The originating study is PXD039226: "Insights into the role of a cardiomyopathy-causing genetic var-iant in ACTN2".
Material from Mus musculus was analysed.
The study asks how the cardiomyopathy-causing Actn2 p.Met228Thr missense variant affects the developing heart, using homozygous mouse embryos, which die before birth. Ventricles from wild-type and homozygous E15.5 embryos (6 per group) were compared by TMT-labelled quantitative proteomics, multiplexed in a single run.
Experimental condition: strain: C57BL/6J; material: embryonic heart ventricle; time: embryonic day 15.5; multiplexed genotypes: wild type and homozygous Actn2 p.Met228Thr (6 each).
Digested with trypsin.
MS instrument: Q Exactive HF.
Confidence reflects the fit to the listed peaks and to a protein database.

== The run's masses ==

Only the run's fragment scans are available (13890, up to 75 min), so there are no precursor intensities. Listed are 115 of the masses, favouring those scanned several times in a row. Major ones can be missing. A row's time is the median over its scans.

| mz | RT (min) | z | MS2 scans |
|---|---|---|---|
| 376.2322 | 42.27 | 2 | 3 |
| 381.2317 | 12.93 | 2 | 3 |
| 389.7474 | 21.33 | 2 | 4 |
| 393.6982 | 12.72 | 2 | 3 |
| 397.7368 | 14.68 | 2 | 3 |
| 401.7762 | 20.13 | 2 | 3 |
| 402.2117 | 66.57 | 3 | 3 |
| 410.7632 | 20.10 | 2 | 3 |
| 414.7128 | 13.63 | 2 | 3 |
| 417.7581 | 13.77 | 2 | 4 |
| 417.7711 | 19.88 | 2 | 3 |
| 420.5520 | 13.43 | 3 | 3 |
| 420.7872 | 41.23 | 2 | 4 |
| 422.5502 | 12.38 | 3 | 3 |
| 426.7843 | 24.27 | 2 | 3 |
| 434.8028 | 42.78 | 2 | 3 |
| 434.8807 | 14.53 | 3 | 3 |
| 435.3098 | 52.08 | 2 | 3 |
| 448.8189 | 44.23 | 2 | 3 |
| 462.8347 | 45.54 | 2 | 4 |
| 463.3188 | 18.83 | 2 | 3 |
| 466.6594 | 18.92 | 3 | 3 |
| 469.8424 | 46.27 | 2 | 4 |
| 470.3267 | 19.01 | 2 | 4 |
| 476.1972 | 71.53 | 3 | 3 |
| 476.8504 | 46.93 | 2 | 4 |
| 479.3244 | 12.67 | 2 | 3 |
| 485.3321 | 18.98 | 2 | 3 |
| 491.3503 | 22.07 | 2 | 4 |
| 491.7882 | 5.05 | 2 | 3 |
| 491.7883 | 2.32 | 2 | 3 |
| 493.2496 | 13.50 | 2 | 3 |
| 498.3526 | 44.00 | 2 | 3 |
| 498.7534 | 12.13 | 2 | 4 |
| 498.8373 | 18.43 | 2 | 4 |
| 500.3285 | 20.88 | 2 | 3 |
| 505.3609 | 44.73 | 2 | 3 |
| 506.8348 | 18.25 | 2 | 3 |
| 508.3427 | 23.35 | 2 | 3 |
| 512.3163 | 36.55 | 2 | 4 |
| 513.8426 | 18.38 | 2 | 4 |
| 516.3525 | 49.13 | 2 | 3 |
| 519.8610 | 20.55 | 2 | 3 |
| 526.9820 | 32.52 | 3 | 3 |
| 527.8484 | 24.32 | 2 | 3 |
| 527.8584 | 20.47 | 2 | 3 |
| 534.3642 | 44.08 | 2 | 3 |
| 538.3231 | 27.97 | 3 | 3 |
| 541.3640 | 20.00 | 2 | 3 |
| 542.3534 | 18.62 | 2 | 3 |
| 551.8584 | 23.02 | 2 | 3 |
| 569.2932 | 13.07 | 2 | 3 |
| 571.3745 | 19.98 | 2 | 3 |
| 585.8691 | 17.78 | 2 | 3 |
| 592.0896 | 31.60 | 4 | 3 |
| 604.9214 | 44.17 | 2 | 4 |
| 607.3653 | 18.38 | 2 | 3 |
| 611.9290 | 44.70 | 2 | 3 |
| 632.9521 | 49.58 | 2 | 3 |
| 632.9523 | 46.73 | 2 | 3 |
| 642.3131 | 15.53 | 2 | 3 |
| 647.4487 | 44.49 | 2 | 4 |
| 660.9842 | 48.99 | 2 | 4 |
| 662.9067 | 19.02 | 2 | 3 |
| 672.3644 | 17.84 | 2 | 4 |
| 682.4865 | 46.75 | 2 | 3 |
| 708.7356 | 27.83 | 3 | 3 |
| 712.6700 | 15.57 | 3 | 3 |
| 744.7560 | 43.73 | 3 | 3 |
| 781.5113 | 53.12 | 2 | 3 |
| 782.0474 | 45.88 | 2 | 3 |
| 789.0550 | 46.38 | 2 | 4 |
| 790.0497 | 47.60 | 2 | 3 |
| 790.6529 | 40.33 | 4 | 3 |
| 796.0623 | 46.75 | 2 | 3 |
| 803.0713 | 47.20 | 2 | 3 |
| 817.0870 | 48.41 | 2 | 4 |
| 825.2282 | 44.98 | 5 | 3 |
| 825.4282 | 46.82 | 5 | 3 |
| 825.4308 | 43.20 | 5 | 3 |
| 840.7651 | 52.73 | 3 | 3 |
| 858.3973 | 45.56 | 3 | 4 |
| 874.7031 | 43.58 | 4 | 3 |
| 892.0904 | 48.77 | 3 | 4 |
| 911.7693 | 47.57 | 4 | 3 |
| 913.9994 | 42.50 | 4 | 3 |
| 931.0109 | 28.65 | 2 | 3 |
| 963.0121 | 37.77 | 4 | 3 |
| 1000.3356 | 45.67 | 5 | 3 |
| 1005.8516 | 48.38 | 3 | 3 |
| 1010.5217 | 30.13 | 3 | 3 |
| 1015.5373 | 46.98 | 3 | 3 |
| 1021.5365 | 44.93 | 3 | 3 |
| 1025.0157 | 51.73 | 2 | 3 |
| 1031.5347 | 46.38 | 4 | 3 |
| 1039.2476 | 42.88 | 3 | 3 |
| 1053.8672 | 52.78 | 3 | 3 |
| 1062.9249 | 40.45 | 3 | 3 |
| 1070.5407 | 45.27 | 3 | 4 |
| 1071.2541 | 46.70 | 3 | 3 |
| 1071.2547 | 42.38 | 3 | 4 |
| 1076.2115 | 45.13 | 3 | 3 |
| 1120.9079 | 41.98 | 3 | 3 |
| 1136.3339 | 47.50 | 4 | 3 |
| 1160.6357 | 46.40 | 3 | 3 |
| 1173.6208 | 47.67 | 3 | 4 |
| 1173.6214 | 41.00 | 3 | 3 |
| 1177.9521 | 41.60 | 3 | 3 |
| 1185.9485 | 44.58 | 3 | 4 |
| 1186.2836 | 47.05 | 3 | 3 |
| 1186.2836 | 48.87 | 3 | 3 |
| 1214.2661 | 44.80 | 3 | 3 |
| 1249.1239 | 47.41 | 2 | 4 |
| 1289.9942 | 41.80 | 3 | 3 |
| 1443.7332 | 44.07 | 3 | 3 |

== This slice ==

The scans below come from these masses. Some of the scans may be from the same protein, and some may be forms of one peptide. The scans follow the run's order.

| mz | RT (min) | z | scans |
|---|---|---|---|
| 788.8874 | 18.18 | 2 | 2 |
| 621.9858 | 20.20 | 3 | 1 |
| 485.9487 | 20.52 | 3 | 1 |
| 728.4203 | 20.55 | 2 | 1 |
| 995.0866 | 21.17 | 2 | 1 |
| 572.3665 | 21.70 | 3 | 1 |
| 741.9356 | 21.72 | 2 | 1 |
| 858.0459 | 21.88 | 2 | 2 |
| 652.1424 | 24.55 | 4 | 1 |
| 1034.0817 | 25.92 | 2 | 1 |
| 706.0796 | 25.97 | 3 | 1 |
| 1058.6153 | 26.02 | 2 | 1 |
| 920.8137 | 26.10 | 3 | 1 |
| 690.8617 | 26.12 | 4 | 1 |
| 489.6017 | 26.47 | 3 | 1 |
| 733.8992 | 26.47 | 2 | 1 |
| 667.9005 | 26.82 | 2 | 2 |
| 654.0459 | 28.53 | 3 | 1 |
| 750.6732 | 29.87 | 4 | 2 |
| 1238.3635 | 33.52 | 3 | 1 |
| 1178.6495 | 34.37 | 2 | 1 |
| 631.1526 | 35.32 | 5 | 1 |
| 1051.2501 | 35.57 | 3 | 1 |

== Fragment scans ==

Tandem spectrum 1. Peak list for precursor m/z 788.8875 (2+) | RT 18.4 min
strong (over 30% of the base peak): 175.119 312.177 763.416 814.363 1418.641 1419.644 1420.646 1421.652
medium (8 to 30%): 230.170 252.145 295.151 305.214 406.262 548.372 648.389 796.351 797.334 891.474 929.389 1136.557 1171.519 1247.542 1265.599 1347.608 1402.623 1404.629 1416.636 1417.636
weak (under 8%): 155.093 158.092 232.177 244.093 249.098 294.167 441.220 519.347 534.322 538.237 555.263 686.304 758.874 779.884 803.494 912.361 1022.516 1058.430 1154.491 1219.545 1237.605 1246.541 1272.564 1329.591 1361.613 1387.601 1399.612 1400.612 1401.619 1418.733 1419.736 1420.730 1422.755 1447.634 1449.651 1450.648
Peaks accounted for: 175.119 y1 +R, 312.177 y2 +H, 441.220 y3 +E, 555.263 y4 +N, 686.304 y5 +M, 814.363 y6 +Q, 929.389 y7 +D, 1058.430 y8 +E, 1171.519 y9 +L, 406.262 b1 +[+304.2071]-T, 519.347 b2 +L, 648.389 b3 +E, 763.416 b4 +D, 891.474 b5 +Q, 1022.516 b6 +M, 1136.557 b7 +N, 1265.599 b8 +E, 158.092 y1-NH3, 294.167 y2-H2O, 295.151 y2-NH3, 538.237 y4-NH3, 796.351 y6-H2O, 797.334 y6-NH3, 912.361 y7-NH3, 1154.491 y9-NH3, 1237.605 a8, 779.884 precursor-H2O++, 244.093 int DQ, 305.214 whole tag
Peptide matches:
1) [+304.2071]-TLEDQMNEHR [0.99]
From: Myosin-7 (Myh7, Q91Z83)

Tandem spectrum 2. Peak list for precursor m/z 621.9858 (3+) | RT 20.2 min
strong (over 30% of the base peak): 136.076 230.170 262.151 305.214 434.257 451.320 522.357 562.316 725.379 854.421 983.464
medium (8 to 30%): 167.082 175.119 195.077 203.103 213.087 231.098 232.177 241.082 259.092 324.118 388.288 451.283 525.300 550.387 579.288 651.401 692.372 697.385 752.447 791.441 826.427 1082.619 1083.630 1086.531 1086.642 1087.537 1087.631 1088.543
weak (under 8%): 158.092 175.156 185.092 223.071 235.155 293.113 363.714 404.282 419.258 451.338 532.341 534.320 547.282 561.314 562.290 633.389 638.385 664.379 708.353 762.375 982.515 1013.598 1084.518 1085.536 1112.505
Peaks accounted for: 451.320 y1 +K[+304.2071], 522.357 y2 +A, 651.401 y3 +E, 752.447 y4 +T, 434.257 b1 +[+304.2071]-E, 562.316 b2 +Q, 725.379 b3 +Y, 854.421 b4 +E, 983.464 b5 +E, 1112.505 b6 +E, 633.389 y3-H2O, 708.353 b3-NH3, 534.320 a2, 697.385 a3, 826.427 a4, 1084.518 a6, 203.103 int ET-CO, 213.087 int ET-H2O, 231.098 int ET, 241.082 int EE-H2O, 259.092 int EE, 293.113 int YE, 136.076 imm Y, 305.214 whole tag
Peptide matches:
1) [+304.2071]-EQYEEETEAK[+304.2071] [0.99]
From: Myosin-7 (Myh7, Q91Z83)

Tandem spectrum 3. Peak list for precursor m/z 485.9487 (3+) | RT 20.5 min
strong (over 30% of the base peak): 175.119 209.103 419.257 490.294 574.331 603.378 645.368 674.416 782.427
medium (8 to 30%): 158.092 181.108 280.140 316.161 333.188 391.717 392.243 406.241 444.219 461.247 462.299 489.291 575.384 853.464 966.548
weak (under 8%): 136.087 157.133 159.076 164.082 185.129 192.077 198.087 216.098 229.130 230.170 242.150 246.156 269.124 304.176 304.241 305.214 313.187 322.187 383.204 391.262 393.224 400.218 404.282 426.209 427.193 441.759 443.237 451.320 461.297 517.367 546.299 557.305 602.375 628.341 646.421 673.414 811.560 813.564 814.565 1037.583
Peaks accounted for: 175.119 y1 +R, 246.156 y2 +A, 333.188 y3 +S, 461.247 y4 +Q, 574.331 y5 +L, 645.368 y6 +A, 782.427 y7 +H, 391.717 y7++, 853.464 y8 +A, 966.548 y9 +L, 1037.583 y10 +A, 419.257 b1 +[+304.2071]-N, 490.294 b2 +A, 603.378 b3 +L, 674.416 b4 +A, 406.241 b5++ +H, 441.759 b6++ +A, 158.092 y1-NH3, 229.130 y2-NH3, 316.161 y3-NH3, 443.237 y4-H2O, 444.219 y4-NH3, 557.305 y5-NH3, 628.341 y6-NH3, 383.204 y7-NH3++, 489.291 b7-H2O++, 391.262 a1, 462.299 a2, 575.384 a3, 646.421 a4, 157.133 int AL-CO, 159.076 int SA, 181.108 int AH-CO, 185.129 int AL, 198.087 int QS-H2O, 209.103 int AH, 216.098 int QS, 242.150 int LQ, 280.140 int AHA, 313.187 int ALQ, 322.187 int LAH, 393.224 int ALAH, 400.218 int ALQS, 305.214 whole tag
Peptide matches:
1) [+304.2071]-NALAHALQSAR [0.99]
From: Myosin-7 (Myh7, Q91Z83) (or a close relative)

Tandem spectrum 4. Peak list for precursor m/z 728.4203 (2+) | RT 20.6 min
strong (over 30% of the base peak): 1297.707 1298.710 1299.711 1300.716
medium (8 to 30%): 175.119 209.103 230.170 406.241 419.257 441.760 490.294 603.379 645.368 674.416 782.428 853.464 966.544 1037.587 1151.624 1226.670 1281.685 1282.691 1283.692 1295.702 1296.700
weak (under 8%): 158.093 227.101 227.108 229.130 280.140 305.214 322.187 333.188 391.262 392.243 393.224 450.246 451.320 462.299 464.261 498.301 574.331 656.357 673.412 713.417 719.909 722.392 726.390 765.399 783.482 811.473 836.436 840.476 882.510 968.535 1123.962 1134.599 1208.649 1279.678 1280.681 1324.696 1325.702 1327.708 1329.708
The same neutral mass as scan 3, in a different charge state and at about the same time. Recurring here: scan 3's y1, y3, y5, y6, y7, y8, y9 and y10.
Peaks accounted for: 175.119 y1 +R, 333.188 y3 +SA, 574.331 y5 +LQ, 645.368 y6 +A, 782.428 y7 +H, 853.464 y8 +A, 966.544 y9 +L, 1037.587 y10 +A, 419.257 b1 +[+304.2071]-N, 490.294 b2 +A, 603.379 b3 +L, 674.416 b4 +A, 811.473 b5 +H, 406.241 b5++, 882.510 b6 +A, 441.760 b6++, 498.301 b7++ +L, 158.093 y1-NH3, 229.130 y2-NH3, 765.399 y7-NH3, 836.436 y8-NH3, 391.262 a1, 462.299 a2, 783.482 a5, 719.909 precursor-NH3++, 280.140 int AHA, 322.187 int LAH, 393.224 int ALAH, 450.246 int HALQ, 305.214 whole tag
Peptide matches:
1) [+304.2071]-NALAHALQSAR [0.99]
From: Myosin-7 (Myh7, Q91Z83) (or a close relative)

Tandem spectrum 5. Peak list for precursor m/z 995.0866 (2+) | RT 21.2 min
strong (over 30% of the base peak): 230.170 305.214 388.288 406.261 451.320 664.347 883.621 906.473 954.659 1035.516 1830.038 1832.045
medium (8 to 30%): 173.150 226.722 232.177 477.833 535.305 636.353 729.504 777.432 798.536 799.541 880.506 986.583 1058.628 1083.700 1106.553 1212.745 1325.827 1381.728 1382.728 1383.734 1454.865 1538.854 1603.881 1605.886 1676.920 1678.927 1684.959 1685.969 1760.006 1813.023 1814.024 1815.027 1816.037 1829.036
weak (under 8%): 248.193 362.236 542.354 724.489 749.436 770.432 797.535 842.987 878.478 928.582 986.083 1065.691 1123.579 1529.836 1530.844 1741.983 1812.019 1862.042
Peaks accounted for: 451.320 y1 +K[+304.2071], 883.621 y2 +K[+304.2071], 954.659 y3 +A, 1083.700 y4 +E, 542.354 y4++, 1212.745 y5 +E, 1325.827 y6 +L, 1454.865 y7 +E, 406.261 b1 +[+304.2071]-T, 535.305 b2 +E, 664.347 b3 +E, 777.432 b4 +L, 906.473 b5 +E, 1035.516 b6 +E, 1106.553 b7 +A, 1538.854 b8 +K[+304.2071], 1065.691 y4-H2O, 636.353 a3, 749.436 a4, 878.478 a5, 986.083 precursor-H2O++, 986.583 precursor-NH3++, 305.214 whole tag
Peptide matches:
1) [+304.2071]-TEELEEAK[+304.2071]K[+304.2071] [0.99]
From: Myosin-7 (Myh7, Q91Z83) (or a close relative)

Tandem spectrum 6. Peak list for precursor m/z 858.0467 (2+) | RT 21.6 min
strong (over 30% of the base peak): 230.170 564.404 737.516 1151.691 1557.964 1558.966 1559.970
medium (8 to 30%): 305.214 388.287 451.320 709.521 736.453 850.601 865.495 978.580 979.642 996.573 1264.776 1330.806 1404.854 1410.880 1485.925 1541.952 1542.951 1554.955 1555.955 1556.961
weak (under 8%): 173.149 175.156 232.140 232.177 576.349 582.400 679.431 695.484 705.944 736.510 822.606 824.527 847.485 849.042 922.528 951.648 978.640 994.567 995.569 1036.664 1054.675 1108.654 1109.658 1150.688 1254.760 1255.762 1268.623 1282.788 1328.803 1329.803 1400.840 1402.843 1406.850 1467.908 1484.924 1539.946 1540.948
Peaks accounted for: 451.320 y1 +K[+304.2071], 564.404 y2 +L, 679.431 y3 +D, 736.453 y4 +G, 865.495 y5 +E, 978.580 y6 +L, 737.516 b1 +[+304.2071]-K[+304.2071], 850.601 b2 +L, 979.642 b3 +E, 1036.664 b4 +G, 1151.691 b5 +D, 576.349 b5++, 1264.776 b6 +L, 847.485 y5-H2O, 709.521 a1, 822.606 a2, 951.648 a3, 849.042 precursor-H2O++, 305.214 whole tag
Peptide matches:
1) [+304.2071]-K[+304.2071]LEGDLK[+304.2071] [0.65]
2) [+304.2071]-K[+304.2071]LEGDIK[+304.2071] [0.35]
Mass alone cannot separate the I and L versions.
From: Myosin-7 (Myh7, Q91Z83) (or a close relative)

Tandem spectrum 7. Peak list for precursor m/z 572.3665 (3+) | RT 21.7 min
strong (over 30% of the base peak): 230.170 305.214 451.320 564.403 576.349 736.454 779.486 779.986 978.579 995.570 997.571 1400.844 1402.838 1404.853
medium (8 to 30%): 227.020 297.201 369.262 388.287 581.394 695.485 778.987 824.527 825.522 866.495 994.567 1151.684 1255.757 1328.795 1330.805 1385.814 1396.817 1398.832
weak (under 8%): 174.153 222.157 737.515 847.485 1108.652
Peaks accounted for: 451.320 y1 +K[+304.2071], 564.403 y2 +L, 736.454 y4 +GD, 978.579 y6 +LE, 737.515 b1 +[+304.2071]-K[+304.2071], 369.262 b1++, 1151.684 b5, 576.349 b5++, 847.485 y5-H2O, 305.214 whole tag
Peptide matches:
1) [+304.2071]-K[+304.2071]LEGDLK[+304.2071] [0.60]
2) [+304.2071]-K[+304.2071]LEGDIK[+304.2071] [0.30]
Mass alone cannot separate the I and L versions.
From: Myosin-7 (Myh7, Q91Z83) (or a close relative)

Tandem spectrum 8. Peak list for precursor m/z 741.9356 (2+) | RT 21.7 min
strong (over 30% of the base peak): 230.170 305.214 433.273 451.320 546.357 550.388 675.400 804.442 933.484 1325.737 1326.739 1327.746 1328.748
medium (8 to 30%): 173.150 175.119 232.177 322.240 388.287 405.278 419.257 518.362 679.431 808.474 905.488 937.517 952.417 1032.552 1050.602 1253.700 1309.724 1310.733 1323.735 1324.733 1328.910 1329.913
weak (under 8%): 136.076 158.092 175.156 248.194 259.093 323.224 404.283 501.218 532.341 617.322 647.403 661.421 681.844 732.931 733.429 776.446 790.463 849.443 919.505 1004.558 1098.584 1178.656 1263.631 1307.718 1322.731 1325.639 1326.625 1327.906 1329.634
Peaks accounted for: 451.320 y1 +K[+304.2071], 550.388 y2 +V, 679.431 y3 +E, 808.474 y4 +E, 937.517 y5 +E, 1050.602 y6 +L, 433.273 b1 +[+304.2071]-Q, 546.357 b2 +L, 675.400 b3 +E, 804.442 b4 +E, 933.484 b5 +E, 1032.552 b6 +V, 661.421 y3-H2O, 790.463 y4-H2O, 919.505 y5-H2O, 405.278 a1, 518.362 a2, 647.403 a3, 776.446 a4, 905.488 a5, 1004.558 a6, 732.931 precursor-H2O++, 733.429 precursor-NH3++, 259.093 int EE, 501.218 int LEEE, 305.214 whole tag
Peptide matches:
1) [+304.2071]-QLEEEVK[+304.2071] [0.99]
From: Myosin-7 (Myh7, Q91Z83) (or a close relative)

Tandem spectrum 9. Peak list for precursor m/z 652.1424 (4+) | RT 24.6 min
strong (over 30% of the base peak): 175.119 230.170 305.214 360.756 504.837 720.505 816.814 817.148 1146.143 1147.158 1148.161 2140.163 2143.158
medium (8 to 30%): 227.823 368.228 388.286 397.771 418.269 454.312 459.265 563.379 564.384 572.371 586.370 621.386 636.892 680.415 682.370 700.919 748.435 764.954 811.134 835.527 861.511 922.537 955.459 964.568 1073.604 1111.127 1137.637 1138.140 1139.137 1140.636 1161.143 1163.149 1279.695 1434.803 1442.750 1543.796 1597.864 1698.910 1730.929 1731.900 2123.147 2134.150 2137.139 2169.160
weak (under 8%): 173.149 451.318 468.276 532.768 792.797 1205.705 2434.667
Peaks accounted for: 175.119 y1 +R, 720.505 y3 +LK[+304.2071], 360.756 y3++, 835.527 y4 +D, 418.269 y4++, 964.568 y5 +E, 1205.705 y7 +QL, 1434.803 y9 +TQ, 1597.864 y10 +Y, 1698.910 y11 +T, 397.771 b2++ +[+304.2071]-GK[+304.2071], 454.312 b3++ +L, 504.837 b4++ +T, 586.370 b5++ +Y, 636.892 b6++ +T, 700.919 b7++ +Q, 764.954 b8++ +Q, 305.214 whole tag
Peptide matches:
1) [+304.2071]-GK[+304.2071]LTYTQQLEDLK[+304.2071]R [0.99]
From: Myosin-7 (Myh7, Q91Z83)

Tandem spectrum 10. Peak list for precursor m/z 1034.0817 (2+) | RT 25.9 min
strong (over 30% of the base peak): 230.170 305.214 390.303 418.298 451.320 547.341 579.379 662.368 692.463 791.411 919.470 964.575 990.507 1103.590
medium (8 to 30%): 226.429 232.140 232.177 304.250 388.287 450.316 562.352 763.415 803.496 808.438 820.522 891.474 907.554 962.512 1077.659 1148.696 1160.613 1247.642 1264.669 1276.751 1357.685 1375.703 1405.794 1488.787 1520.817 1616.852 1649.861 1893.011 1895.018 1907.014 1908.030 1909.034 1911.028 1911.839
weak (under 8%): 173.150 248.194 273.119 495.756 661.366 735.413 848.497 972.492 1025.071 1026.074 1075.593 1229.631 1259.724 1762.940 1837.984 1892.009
Peaks accounted for: 451.320 y1 +K[+304.2071], 579.379 y2 +Q, 692.463 y3 +L, 820.522 y4 +Q, 907.554 y5 +S, 964.575 y6 +G, 1077.659 y7 +L, 1148.696 y8 +A, 1276.751 y9 +Q, 1405.794 y10 +E, 1520.817 y11 +D, 1649.861 y12 +E, 418.298 b1 +[+304.2071]-I, 547.341 b2 +E, 662.368 b3 +D, 791.411 b4 +E, 919.470 b5 +Q, 990.507 b6 +A, 1103.590 b7 +L, 1160.613 b8 +G, 1247.642 b9 +S, 1375.703 b10 +Q, 1488.787 b11 +L, 1616.852 b12 +Q, 562.352 y2-NH3, 803.496 y4-NH3, 1259.724 y9-NH3, 972.492 b6-H2O, 1229.631 b9-H2O, 1357.685 b10-H2O, 390.303 a1, 763.415 a4, 891.474 a5, 962.512 a6, 1075.593 a7, 1025.071 precursor-H2O++, 273.119 int GSQ, 305.214 whole tag
Peptide matches:
1) [+304.2071]-IEDEQALGSQLQK[+304.2071] [0.99]
From: Myosin-7 (Myh7, Q91Z83)

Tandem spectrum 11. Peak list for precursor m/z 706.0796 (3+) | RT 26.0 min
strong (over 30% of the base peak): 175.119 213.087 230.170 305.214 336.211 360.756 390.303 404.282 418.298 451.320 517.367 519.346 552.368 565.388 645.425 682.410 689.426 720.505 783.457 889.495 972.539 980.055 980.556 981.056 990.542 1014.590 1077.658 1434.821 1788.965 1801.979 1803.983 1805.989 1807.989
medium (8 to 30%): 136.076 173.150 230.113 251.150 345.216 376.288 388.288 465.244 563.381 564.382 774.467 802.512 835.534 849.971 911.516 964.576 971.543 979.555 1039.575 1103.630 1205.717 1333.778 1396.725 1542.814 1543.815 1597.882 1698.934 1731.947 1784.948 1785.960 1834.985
Compared with scan 9, the neutral mass is about 489.32 Da lighter. The peaks in common include scan 9's y3, y3++, y4, y5, y7, y9, y10 and y11.
Peaks accounted for: 175.119 y1 +R, 720.505 y3 +LK[+304.2071], 360.756 y3++, 835.534 y4 +D, 964.576 y5 +E, 1077.658 y6 +L, 1205.717 y7 +Q, 1333.778 y8 +Q, 1434.821 y9 +T, 1597.882 y10 +Y, 1698.934 y11 +T, 849.971 y11++, 418.298 b1 +[+304.2071]-L, 519.346 b2 +T, 682.410 b3 +Y, 783.457 b4 +T, 911.516 b5 +Q, 1039.575 b6 +Q, 1396.725 b9 +LED, 390.303 a1, 136.076 imm Y, 305.214 whole tag
Peptide matches:
1) [+304.2071]-LTYTQQLEDLK[+304.2071]R [0.99]
From: Myosin-7 (Myh7, Q91Z83)

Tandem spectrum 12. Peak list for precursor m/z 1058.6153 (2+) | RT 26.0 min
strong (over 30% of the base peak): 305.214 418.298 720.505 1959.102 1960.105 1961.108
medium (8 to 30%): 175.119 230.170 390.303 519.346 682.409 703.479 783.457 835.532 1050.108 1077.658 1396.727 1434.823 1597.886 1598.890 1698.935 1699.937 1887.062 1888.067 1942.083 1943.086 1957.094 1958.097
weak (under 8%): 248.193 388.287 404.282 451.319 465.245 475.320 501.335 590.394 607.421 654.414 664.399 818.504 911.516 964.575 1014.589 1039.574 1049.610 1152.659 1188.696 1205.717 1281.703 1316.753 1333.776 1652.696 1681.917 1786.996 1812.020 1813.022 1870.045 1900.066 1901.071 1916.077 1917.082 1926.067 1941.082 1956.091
The same neutral mass as scan 11, in a different charge state and at about the same time. Shared peaks include that scan's y4, y5, y6, y7, y8, y9, y10 and y11.
Peaks accounted for: 175.119 y1 +R, 607.421 y2 +K[+304.2071], 720.505 y3 +L, 835.532 y4 +D, 964.575 y5 +E, 1077.658 y6 +L, 1205.717 y7 +Q, 1333.776 y8 +Q, 1434.823 y9 +T, 1597.886 y10 +Y, 1698.935 y11 +T, 418.298 b1 +[+304.2071]-L, 519.346 b2 +T, 682.409 b3 +Y, 783.457 b4 +T, 911.516 b5 +Q, 1039.574 b6 +Q, 1152.659 b7 +L, 1281.703 b8 +E, 1396.727 b9 +D, 590.394 y2-NH3, 703.479 y3-NH3, 818.504 y4-NH3, 1188.696 y7-NH3, 1316.753 y8-NH3, 1681.917 y11-NH3, 501.335 b2-H2O, 664.399 b3-H2O, 390.303 a1, 654.414 a3, 1049.610 precursor-H2O++, 1050.108 precursor-NH3++, 305.214 whole tag, 1598.890 y10 M+1, 1699.937 y11 M+1
Peptide matches:
1) [+304.2071]-LTYTQQLEDLK[+304.2071]R [0.99]
From: Myosin-7 (Myh7, Q91Z83)

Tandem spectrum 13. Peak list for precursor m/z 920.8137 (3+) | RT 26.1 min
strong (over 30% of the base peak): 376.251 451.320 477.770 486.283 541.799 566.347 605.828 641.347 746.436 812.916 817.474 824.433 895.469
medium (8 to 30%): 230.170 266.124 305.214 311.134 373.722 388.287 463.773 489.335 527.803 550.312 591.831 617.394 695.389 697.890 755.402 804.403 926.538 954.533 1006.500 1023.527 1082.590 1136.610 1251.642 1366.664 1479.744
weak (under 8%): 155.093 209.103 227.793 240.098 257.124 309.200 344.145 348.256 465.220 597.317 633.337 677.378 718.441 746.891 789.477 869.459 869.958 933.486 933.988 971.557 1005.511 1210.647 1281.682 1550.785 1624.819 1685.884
Peaks accounted for: 451.320 y1 +K[+304.2071], 566.347 y2 +D, 695.389 y3 +E, 824.433 y4 +E, 895.469 y5 +A, 1023.527 y6 +Q, 1136.610 y7 +L, 1251.642 y8 +D, 1366.664 y9 +D, 1479.744 y10 +L, 1550.785 y11 +A, 376.251 b1 +[+304.2071]-A, 489.335 b2 +L, 617.394 b3 +Q, 746.436 b4 +E, 817.474 b5 +A, 954.533 b6 +H, 477.770 b6++, 1082.590 b7 +Q, 541.799 b7++, 1210.647 b8 +Q, 605.828 b8++, 1281.682 b9 +A, 641.347 b9++, 697.890 b10++ +L, 755.402 b11++ +D, 1624.819 b12 +D, 812.916 b12++, 869.459 b13++ +L, 933.486 b14++ +Q, 677.378 y3-H2O, 1005.511 y6-H2O, 1006.500 y6-NH3, 597.317 b8-NH3++, 746.891 b11-NH3++, 804.403 b12-NH3++, 348.256 a1, 718.441 a4, 789.477 a5, 926.538 a6, 209.103 int AH, 257.124 int QQ, 266.124 int HQ, 344.145 int LDD, 465.220 int AHQQ, 305.214 whole tag, 869.958 b13++ M+1, 933.988 b14++ M+1
Peptide matches:
1) [+304.2071]-ALQEAHQQALDDLQAEEDK[+304.2071] [0.99]
From: Myosin-7 (Myh7, Q91Z83) (or a close relative)

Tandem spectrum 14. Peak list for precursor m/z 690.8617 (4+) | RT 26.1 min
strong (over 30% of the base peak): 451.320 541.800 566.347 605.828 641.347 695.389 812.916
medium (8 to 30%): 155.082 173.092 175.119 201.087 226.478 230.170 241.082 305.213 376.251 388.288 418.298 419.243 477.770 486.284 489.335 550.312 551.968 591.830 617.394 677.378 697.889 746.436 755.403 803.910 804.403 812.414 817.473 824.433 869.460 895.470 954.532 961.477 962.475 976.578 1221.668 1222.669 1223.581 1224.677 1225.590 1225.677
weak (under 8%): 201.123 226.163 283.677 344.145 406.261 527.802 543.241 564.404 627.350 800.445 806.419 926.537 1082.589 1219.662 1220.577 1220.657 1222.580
The same neutral mass as scan 13, in a different charge state and at about the same time. Recurring here: scan 13's b11++, b12++, b13++, y1, y2, y3, y4 and y5.
Peaks accounted for: 451.320 y1 +K[+304.2071], 226.163 y1++, 566.347 y2 +D, 283.677 y2++, 695.389 y3 +E, 824.433 y4 +E, 895.470 y5 +A, 376.251 b1 +[+304.2071]-A, 489.335 b2 +L, 617.394 b3 +Q, 746.436 b4 +E, 817.473 b5 +A, 954.532 b6 +H, 477.770 b6++, 1082.589 b7 +Q, 541.800 b7++, 605.828 b8++ +Q, 641.347 b9++ +A, 697.889 b10++ +L, 755.403 b11++ +D, 812.916 b12++ +D, 869.460 b13++ +L, 677.378 y3-H2O, 806.419 y4-H2O, 800.445 b5-NH3, 803.910 b12-H2O++, 804.403 b12-NH3++, 926.537 a6, 173.092 int EA-CO, 201.087 int EA, 344.145 int LDD, 305.213 whole tag
Peptide matches:
1) [+304.2071]-ALQEAHQQALDDLQAEEDK[+304.2071] [0.99]
From: Myosin-7 (Myh7, Q91Z83) (or a close relative)

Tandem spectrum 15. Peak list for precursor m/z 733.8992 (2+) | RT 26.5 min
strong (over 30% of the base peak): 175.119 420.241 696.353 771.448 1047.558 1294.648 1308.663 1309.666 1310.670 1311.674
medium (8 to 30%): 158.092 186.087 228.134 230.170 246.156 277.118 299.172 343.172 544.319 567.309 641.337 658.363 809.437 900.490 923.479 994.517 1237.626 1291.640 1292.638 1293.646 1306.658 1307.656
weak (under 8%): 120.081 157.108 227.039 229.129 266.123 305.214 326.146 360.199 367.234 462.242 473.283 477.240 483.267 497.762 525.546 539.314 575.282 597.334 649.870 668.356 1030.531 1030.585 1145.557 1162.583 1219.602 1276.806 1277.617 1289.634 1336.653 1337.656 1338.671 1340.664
Peaks accounted for: 175.119 y1 +R, 246.156 y2 +A, 360.199 y3 +N, 473.283 y4 +L, 544.319 y5 +A, 658.363 y6 +N, 771.448 y7 +L, 900.490 y8 +E, 1047.558 y9 +F, 420.241 b1 +[+304.2071]-D, 567.309 b2 +F, 696.353 b3 +E, 809.437 b4 +L, 923.479 b5 +N, 994.517 b6 +A, 157.108 y1-H2O, 158.092 y1-NH3, 229.129 y2-NH3, 343.172 y3-NH3, 641.337 y6-NH3, 1030.531 y9-NH3, 539.314 a2, 668.356 a3, 186.087 int NA, 228.134 int LN, 277.118 int FE, 299.172 int LNA, 120.081 imm F, 305.214 whole tag
Peptide matches:
1) [+304.2071]-DFELNALNAR [0.99]
From: Myosin-7 (Myh7, Q91Z83)

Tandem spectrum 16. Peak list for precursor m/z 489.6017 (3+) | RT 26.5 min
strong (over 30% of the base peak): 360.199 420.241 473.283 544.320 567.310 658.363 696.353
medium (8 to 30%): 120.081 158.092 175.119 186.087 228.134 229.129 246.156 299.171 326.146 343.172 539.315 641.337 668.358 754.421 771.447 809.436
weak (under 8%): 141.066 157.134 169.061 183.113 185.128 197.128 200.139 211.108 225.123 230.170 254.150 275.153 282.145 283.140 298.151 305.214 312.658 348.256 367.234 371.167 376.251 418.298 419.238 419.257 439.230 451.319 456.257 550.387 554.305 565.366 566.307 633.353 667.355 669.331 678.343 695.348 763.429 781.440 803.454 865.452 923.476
The same neutral mass as scan 15, at another charge and at about the same time. Recurring here: that scan's b5, y1, y2, y3, y4, y5, y6 and y7.
Peaks accounted for: 175.119 y1 +R, 246.156 y2 +A, 360.199 y3 +N, 473.283 y4 +L, 544.320 y5 +A, 658.363 y6 +N, 771.447 y7 +L, 420.241 b1 +[+304.2071]-D, 567.310 b2 +F, 696.353 b3 +E, 809.436 b4 +L, 923.476 b5 +N, 158.092 y1-NH3, 229.129 y2-NH3, 343.172 y3-NH3, 456.257 y4-NH3, 641.337 y6-NH3, 754.421 y7-NH3, 678.343 b3-H2O, 539.315 a2, 668.358 a3, 781.440 a4, 157.134 int AL-CO, 185.128 int AL, 186.087 int NA, 200.139 int LN-CO, 228.134 int LN, 299.171 int LNA, 120.081 imm F, 305.214 whole tag
Peptide matches:
1) [+304.2071]-DFELNALNAR [0.99]
From: Myosin-7 (Myh7, Q91Z83)

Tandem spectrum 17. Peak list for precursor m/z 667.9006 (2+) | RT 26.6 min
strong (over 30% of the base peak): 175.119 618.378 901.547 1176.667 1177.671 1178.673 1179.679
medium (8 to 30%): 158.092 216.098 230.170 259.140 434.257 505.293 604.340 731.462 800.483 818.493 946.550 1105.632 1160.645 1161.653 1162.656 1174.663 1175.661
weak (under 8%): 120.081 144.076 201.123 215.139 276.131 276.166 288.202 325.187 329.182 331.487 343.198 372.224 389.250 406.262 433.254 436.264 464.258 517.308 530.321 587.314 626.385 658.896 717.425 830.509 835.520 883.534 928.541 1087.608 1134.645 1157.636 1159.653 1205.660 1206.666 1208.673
Peaks accounted for: 175.119 y1 +R, 276.166 y2 +T, 389.250 y3 +L, 517.308 y4 +Q, 604.340 y5 +S, 717.425 y6 +I, 830.509 y7 +L, 901.547 y8 +A, 434.257 b1 +[+304.2071]-E, 505.293 b2 +A, 618.378 b3 +L, 731.462 b4 +I, 818.493 b5 +S, 946.550 b6 +Q, 158.092 y1-NH3, 259.140 y2-NH3, 372.224 y3-NH3, 587.314 y5-NH3, 883.534 y8-H2O, 800.483 b5-H2O, 928.541 b6-H2O, 406.262 a1, 658.896 precursor-H2O++, 325.187 int QLT-H2O, 329.182 int ISQ, 343.198 int QLT
Peptide matches:
1) [+304.2071]-EALISQLTR [0.99]
From: Myosin-7 (Myh7, Q91Z83) (or a close relative)

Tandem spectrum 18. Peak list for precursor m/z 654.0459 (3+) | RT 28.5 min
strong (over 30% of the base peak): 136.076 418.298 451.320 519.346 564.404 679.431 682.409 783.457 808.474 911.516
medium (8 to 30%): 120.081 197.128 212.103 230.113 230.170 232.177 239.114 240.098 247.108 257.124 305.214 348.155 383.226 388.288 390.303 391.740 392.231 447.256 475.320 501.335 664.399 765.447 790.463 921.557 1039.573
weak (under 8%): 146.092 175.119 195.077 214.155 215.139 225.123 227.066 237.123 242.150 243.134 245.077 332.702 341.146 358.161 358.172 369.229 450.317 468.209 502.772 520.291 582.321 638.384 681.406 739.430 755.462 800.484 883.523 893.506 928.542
Against scan 12, the neutral mass is about 156.10 Da lighter. Shared peaks include that scan's b1, b2, b3, b4, b5 and b6. Moved by the same mass: that scan's y2 to 451.320 (y1 here), y3 to 564.404 (y2 here), y4 to 679.431 (y3 here), y5 to 808.474 (y4 here), y6 to 921.557 (y5 here).
Peaks accounted for: 451.320 y1 +K[+304.2071], 564.404 y2 +L, 679.431 y3 +D, 808.474 y4 +E, 921.557 y5 +L, 418.298 b1 +[+304.2071]-L, 519.346 b2 +T, 682.409 b3 +Y, 783.457 b4 +T, 911.516 b5 +Q, 1039.573 b6 +Q, 790.463 y4-H2O, 501.335 b2-H2O, 664.399 b3-H2O, 765.447 b4-H2O, 893.506 b5-H2O, 390.303 a1, 755.462 a4, 883.523 a5, 212.103 int TQ-H2O, 214.155 int QL-CO, 215.139 int LE-CO, 225.123 int LE-H2O, 227.066 int ED-H2O, 230.113 int TQ, 242.150 int QL, 243.134 int LE, 245.077 int ED, 257.124 int QQ, 358.161 int LED, 358.172 int TQQ, 136.076 imm Y, 305.214 whole tag
Peptide matches:
1) [+304.2071]-LTYTQQLEDLK[+304.2071] [0.99]
From: Myosin-7 (Myh7, Q91Z83)

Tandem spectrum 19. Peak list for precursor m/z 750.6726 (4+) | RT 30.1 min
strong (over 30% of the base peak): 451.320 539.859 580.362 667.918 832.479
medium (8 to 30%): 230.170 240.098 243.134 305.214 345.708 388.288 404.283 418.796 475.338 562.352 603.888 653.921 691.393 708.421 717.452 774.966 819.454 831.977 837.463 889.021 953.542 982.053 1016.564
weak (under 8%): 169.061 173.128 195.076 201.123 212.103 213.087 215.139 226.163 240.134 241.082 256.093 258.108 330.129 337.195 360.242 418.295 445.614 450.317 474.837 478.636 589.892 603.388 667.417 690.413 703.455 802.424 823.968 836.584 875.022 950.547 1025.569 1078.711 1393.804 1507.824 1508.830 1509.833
Peaks accounted for: 451.320 y1 +K[+304.2071], 226.163 y1++, 580.362 y2 +E, 708.421 y3 +Q, 837.463 y4 +E, 950.547 y5 +L, 404.283 b1 +[+304.2071]-V, 836.584 b2 +K[+304.2071], 418.796 b2++, 475.338 b3++ +L, 1078.711 b4 +E, 539.859 b4++, 603.888 b5++ +Q, 667.918 b6++ +Q, 717.452 b7++ +V, 774.966 b8++ +D, 832.479 b9++ +D, 889.021 b10++ +L, 953.542 b11++ +E, 982.053 b12++ +G, 1025.569 b13++ +S, 562.352 y2-H2O, 690.413 y3-H2O, 691.393 y3-NH3, 345.708 y3-H2O++, 819.454 y4-H2O, 823.968 b9-NH3++, 1016.564 b13-H2O++, 173.128 int SL-CO, 201.123 int SL, 215.139 int LE-CO, 240.098 int EQ-H2O, 243.134 int LE, 258.108 int EQ, 330.129 int VDD, 305.214 whole tag
Peptide matches:
1) [+304.2071]-VK[+304.2071]LEQQVDDLEGSLEQEK[+304.2071] [0.99]
From: Myosin-7 (Myh7, Q91Z83) (or a close relative)

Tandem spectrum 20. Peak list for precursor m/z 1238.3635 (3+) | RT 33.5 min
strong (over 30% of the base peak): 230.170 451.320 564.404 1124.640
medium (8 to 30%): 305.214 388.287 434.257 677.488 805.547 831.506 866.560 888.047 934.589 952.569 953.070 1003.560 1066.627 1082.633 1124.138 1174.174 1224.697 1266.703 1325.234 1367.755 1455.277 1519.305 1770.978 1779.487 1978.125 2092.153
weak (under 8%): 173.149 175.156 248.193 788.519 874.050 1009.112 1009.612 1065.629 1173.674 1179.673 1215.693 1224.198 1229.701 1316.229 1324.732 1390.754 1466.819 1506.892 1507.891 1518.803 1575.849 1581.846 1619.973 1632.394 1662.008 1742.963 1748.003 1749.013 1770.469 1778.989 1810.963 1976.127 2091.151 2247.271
Peaks accounted for: 451.320 y1 +K[+304.2071], 564.404 y2 +I, 677.488 y3 +I, 805.547 y4 +Q, 934.589 y5 +E, 1065.629 y6 +M, 1179.673 y7 +N, 1266.703 y8 +S, 1367.755 y9 +T, 1466.819 y10 +V, 1581.846 y11 +D, 1316.229 y17++, 434.257 b1 +[+304.2071]-E, 866.560 b2 +K[+304.2071], 1082.633 b4 +SE, 1229.701 b5 +F, 1662.008 b6 +K[+304.2071], 831.506 b6++, 888.047 b7++ +L, 952.569 b8++ +E, 1009.112 b9++ +L, 1066.627 b10++ +D, 2247.271 b11 +D, 1124.138 b11++, 1173.674 b12++ +V, 1224.198 b13++ +T, 1324.732 b15++ +SN, 1518.803 b18++ +MEQ, 788.519 y4-NH3, 1215.693 b13-NH3++, 305.214 whole tag, 953.070 b8++ M+1, 1009.612 b9++ M+1, 1124.640 b11++ M+1, 1174.174 b12++ M+1, 1224.697 b13++ M+1, 1325.234 b15++ M+1
Peptide matches:
1) [+304.2071]-EK[+304.2071]SEFK[+304.2071]LELDDVTSNMEQIIK[+304.2071] [0.99]
From: Myosin-7 (Myh7, Q91Z83) (or a close relative)

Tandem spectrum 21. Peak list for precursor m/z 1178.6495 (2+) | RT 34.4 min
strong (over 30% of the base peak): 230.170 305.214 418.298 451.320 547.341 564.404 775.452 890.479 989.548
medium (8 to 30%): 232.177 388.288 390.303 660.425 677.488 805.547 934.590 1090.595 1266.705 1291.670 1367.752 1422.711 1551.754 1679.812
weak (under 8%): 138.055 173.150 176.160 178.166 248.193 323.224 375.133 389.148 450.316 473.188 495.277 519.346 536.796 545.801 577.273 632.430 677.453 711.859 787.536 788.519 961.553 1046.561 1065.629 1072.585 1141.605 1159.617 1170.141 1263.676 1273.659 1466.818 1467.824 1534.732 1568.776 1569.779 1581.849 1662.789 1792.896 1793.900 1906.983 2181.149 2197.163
Compared with scan 20, this peptide measures about 1356.78 Da lighter. Shared peaks include that scan's y3, y4, y5, y6, y8, y9, y10 and y11. Moved by the same mass: scan 20's b11 to 890.479 (b5 here).
Peaks accounted for: 451.320 y1 +K[+304.2071], 564.404 y2 +I, 677.488 y3 +I, 805.547 y4 +Q, 934.590 y5 +E, 1065.629 y6 +M, 1266.705 y8 +SN, 1367.752 y9 +T, 1466.818 y10 +V, 1581.849 y11 +D, 418.298 b1 +[+304.2071]-L, 547.341 b2 +E, 660.425 b3 +L, 775.452 b4 +D, 890.479 b5 +D, 989.548 b6 +V, 1090.595 b7 +T, 1291.670 b9 +SN, 1422.711 b10 +M, 1551.754 b11 +E, 1679.812 b12 +Q, 1792.896 b13 +I, 787.536 y4-H2O, 788.519 y4-NH3, 1072.585 b7-H2O, 1159.617 b8-H2O, 1273.659 b9-H2O, 1534.732 b11-NH3, 1662.789 b12-NH3, 390.303 a1, 519.346 a2, 632.430 a3, 961.553 a6, 1263.676 a9, 1170.141 precursor-NH3++, 375.133 int NME, 389.148 int MEQ, 473.188 int ELDD, 305.214 whole tag, 1467.824 y10 M+1, 1793.900 b13 M+1
Peptide matches:
1) [+304.2071]-LELDDVTSNMEQIIK[+304.2071] [0.99]
From: Myosin-7 (Myh7, Q91Z83) (or a close relative)

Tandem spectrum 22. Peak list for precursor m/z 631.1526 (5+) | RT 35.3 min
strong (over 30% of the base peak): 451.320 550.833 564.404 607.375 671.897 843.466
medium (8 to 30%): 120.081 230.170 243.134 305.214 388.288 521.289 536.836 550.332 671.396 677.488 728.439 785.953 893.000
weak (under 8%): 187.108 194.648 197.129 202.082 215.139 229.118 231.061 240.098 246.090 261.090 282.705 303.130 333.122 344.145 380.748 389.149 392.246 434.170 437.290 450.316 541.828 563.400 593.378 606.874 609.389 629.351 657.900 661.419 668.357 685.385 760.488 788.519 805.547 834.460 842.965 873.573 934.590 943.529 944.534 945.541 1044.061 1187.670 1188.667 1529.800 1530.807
Compared with scan 20, the neutral mass is about 561.34 Da lighter. Shared peaks include scan 20's y1, y2, y3, y4 and y5. Shifted by that mass, divided by the ion's charge: scan 20's b4 to 521.289 (b2 here), b5 to 668.357 (b3 here), b6++ to 550.833 (b4++ here), b7++ to 607.375 (b5++ here), b8++ to 671.897 (b6++ here).
Peaks accounted for: 451.320 y1 +K[+304.2071], 564.404 y2 +I, 282.705 y2++, 677.488 y3 +I, 805.547 y4 +Q, 934.590 y5 +E, 392.246 b1 +[+304.2071]-S, 521.289 b2 +E, 668.357 b3 +F, 550.833 b4++ +K[+304.2071], 607.375 b5++ +L, 671.897 b6++ +E, 728.439 b7++ +L, 785.953 b8++ +D, 843.466 b9++ +D, 893.000 b10++ +V, 943.529 b11++ +T, 1044.061 b13++ +SN, 788.519 y4-NH3, 541.828 b4-H2O++, 834.460 b9-H2O++, 202.082 int SN, 215.139 int LE-CO, 229.118 int LD, 231.061 int DD, 243.134 int LE, 246.090 int NM, 261.090 int ME, 303.130 int TSN, 333.122 int SNM, 344.145 int LDD, 389.149 int MEQ, 434.170 int TSNM, 120.081 imm F, 305.214 whole tag
Peptide matches:
1) [+304.2071]-SEFK[+304.2071]LELDDVTSNMEQIIK[+304.2071] [0.99]
From: Myosin-7 (Myh7, Q91Z83) (or a close relative)

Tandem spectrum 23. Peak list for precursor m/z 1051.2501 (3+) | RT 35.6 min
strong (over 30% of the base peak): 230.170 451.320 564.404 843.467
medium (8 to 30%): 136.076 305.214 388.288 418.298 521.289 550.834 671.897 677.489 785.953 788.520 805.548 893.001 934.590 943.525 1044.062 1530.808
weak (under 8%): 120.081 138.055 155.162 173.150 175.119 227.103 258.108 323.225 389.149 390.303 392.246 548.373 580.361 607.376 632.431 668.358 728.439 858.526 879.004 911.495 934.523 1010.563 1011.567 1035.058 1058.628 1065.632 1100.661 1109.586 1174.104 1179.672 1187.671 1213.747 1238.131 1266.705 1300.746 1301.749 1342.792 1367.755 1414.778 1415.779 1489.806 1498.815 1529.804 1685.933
Same neutral mass as scan 22, in a different charge state and at about the same time. The peaks in common include scan 22's b10++, b11++, b13++, y1, y2, y3, y4 and y5.
Peaks accounted for: 451.320 y1 +K[+304.2071], 564.404 y2 +I, 677.489 y3 +I, 805.548 y4 +Q, 934.590 y5 +E, 1065.632 y6 +M, 1179.672 y7 +N, 1266.705 y8 +S, 1367.755 y9 +T, 392.246 b1 +[+304.2071]-S, 521.289 b2 +E, 668.358 b3 +F, 1100.661 b4 +K[+304.2071], 550.834 b4++, 1213.747 b5 +L, 607.376 b5++, 1342.792 b6 +E, 671.897 b6++, 728.439 b7++ +L, 785.953 b8++ +D, 1685.933 b9 +D, 843.467 b9++, 893.001 b10++ +V, 943.525 b11++ +T, 1044.062 b13++ +SN, 1109.586 b14++ +M, 1174.104 b15++ +E, 1238.131 b16++ +Q, 788.520 y4-NH3, 934.523 b11-H2O++, 1035.058 b13-H2O++, 258.108 int EQ, 389.149 int MEQ, 120.081 imm F, 305.214 whole tag
Peptide matches:
1) [+304.2071]-SEFK[+304.2071]LELDDVTSNMEQIIK[+304.2071] [0.99]
From: Myosin-7 (Myh7, Q91Z83) (or a close relative)
Likely also present: [+304.2071]-LTLPEYLPPHAVIYIDVPVPEVQSR (3+), giving 175.119 y1, 632.431 b3, 858.526 b5, 911.495 y8, 1010.563 y9

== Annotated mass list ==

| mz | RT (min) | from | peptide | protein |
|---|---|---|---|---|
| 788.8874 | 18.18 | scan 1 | [+304.2071]-TLEDQMNEHR | Myh7 |
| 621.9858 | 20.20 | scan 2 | [+304.2071]-EQYEEETEAK[+304.2071] | Myh7 |
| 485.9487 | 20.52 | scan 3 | [+304.2071]-NALAHALQSAR | Myh7 (or a close relative) |
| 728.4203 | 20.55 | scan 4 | [+304.2071]-NALAHALQSAR | Myh7 (or a close relative) |
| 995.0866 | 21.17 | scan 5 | [+304.2071]-TEELEEAK[+304.2071]K[+304.2071] | Myh7 (or a close relative) |
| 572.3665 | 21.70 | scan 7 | [+304.2071]-K[+304.2071]LEGDLK[+304.2071] (I or L uncertain) | Myh7 (or a close relative) |
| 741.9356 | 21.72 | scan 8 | [+304.2071]-QLEEEVK[+304.2071] | Myh7 (or a close relative) |
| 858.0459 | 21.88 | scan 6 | [+304.2071]-K[+304.2071]LEGDLK[+304.2071] (I or L uncertain) | Myh7 (or a close relative) |
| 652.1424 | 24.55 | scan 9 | [+304.2071]-GK[+304.2071]LTYTQQLEDLK[+304.2071]R | Myh7 |
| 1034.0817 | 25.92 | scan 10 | [+304.2071]-IEDEQALGSQLQK[+304.2071] | Myh7 |
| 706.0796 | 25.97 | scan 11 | [+304.2071]-LTYTQQLEDLK[+304.2071]R | Myh7 |
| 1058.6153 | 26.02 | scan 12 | [+304.2071]-LTYTQQLEDLK[+304.2071]R | Myh7 |
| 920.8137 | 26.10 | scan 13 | [+304.2071]-ALQEAHQQALDDLQAEEDK[+304.2071] | Myh7 (or a close relative) |
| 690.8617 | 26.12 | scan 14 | [+304.2071]-ALQEAHQQALDDLQAEEDK[+304.2071] | Myh7 (or a close relative) |
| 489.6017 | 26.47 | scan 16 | [+304.2071]-DFELNALNAR | Myh7 |
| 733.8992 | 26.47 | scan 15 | [+304.2071]-DFELNALNAR | Myh7 |
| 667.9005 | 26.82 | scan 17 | [+304.2071]-EALISQLTR | Myh7 (or a close relative) |
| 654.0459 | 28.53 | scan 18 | [+304.2071]-LTYTQQLEDLK[+304.2071] | Myh7 |
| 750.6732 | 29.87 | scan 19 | [+304.2071]-VK[+304.2071]LEQQVDDLEGSLEQEK[+304.2071] | Myh7 (or a close relative) |
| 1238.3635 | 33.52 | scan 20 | [+304.2071]-EK[+304.2071]SEFK[+304.2071]LELDDVTSNMEQIIK[+304.2071] | Myh7 (or a close relative) |
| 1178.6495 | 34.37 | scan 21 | [+304.2071]-LELDDVTSNMEQIIK[+304.2071] | Myh7 (or a close relative) |
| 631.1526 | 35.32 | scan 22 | [+304.2071]-SEFK[+304.2071]LELDDVTSNMEQIIK[+304.2071] | Myh7 (or a close relative) |
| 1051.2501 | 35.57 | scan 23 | [+304.2071]-SEFK[+304.2071]LELDDVTSNMEQIIK[+304.2071] | Myh7 (or a close relative) |

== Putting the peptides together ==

- Scans 1, 2, 3, 4, 5, 6, 7, 8, 9, 10, 11, 12, 13, 14, 15, 16, 17, 18, 19, 20, 21, 22 and 23: 17 peptides of Myosin-7 (Myh7, Q91Z83). These scans cover residues 998-1016, 1025-1042, 1054-1060, 1084-1106, 1220-1240, 1251-1260, 1295-1324, 1327-1337, 1345-1354 and 1383-1391 of its 1935 residues. 10 of the peptides could also come from a close relative.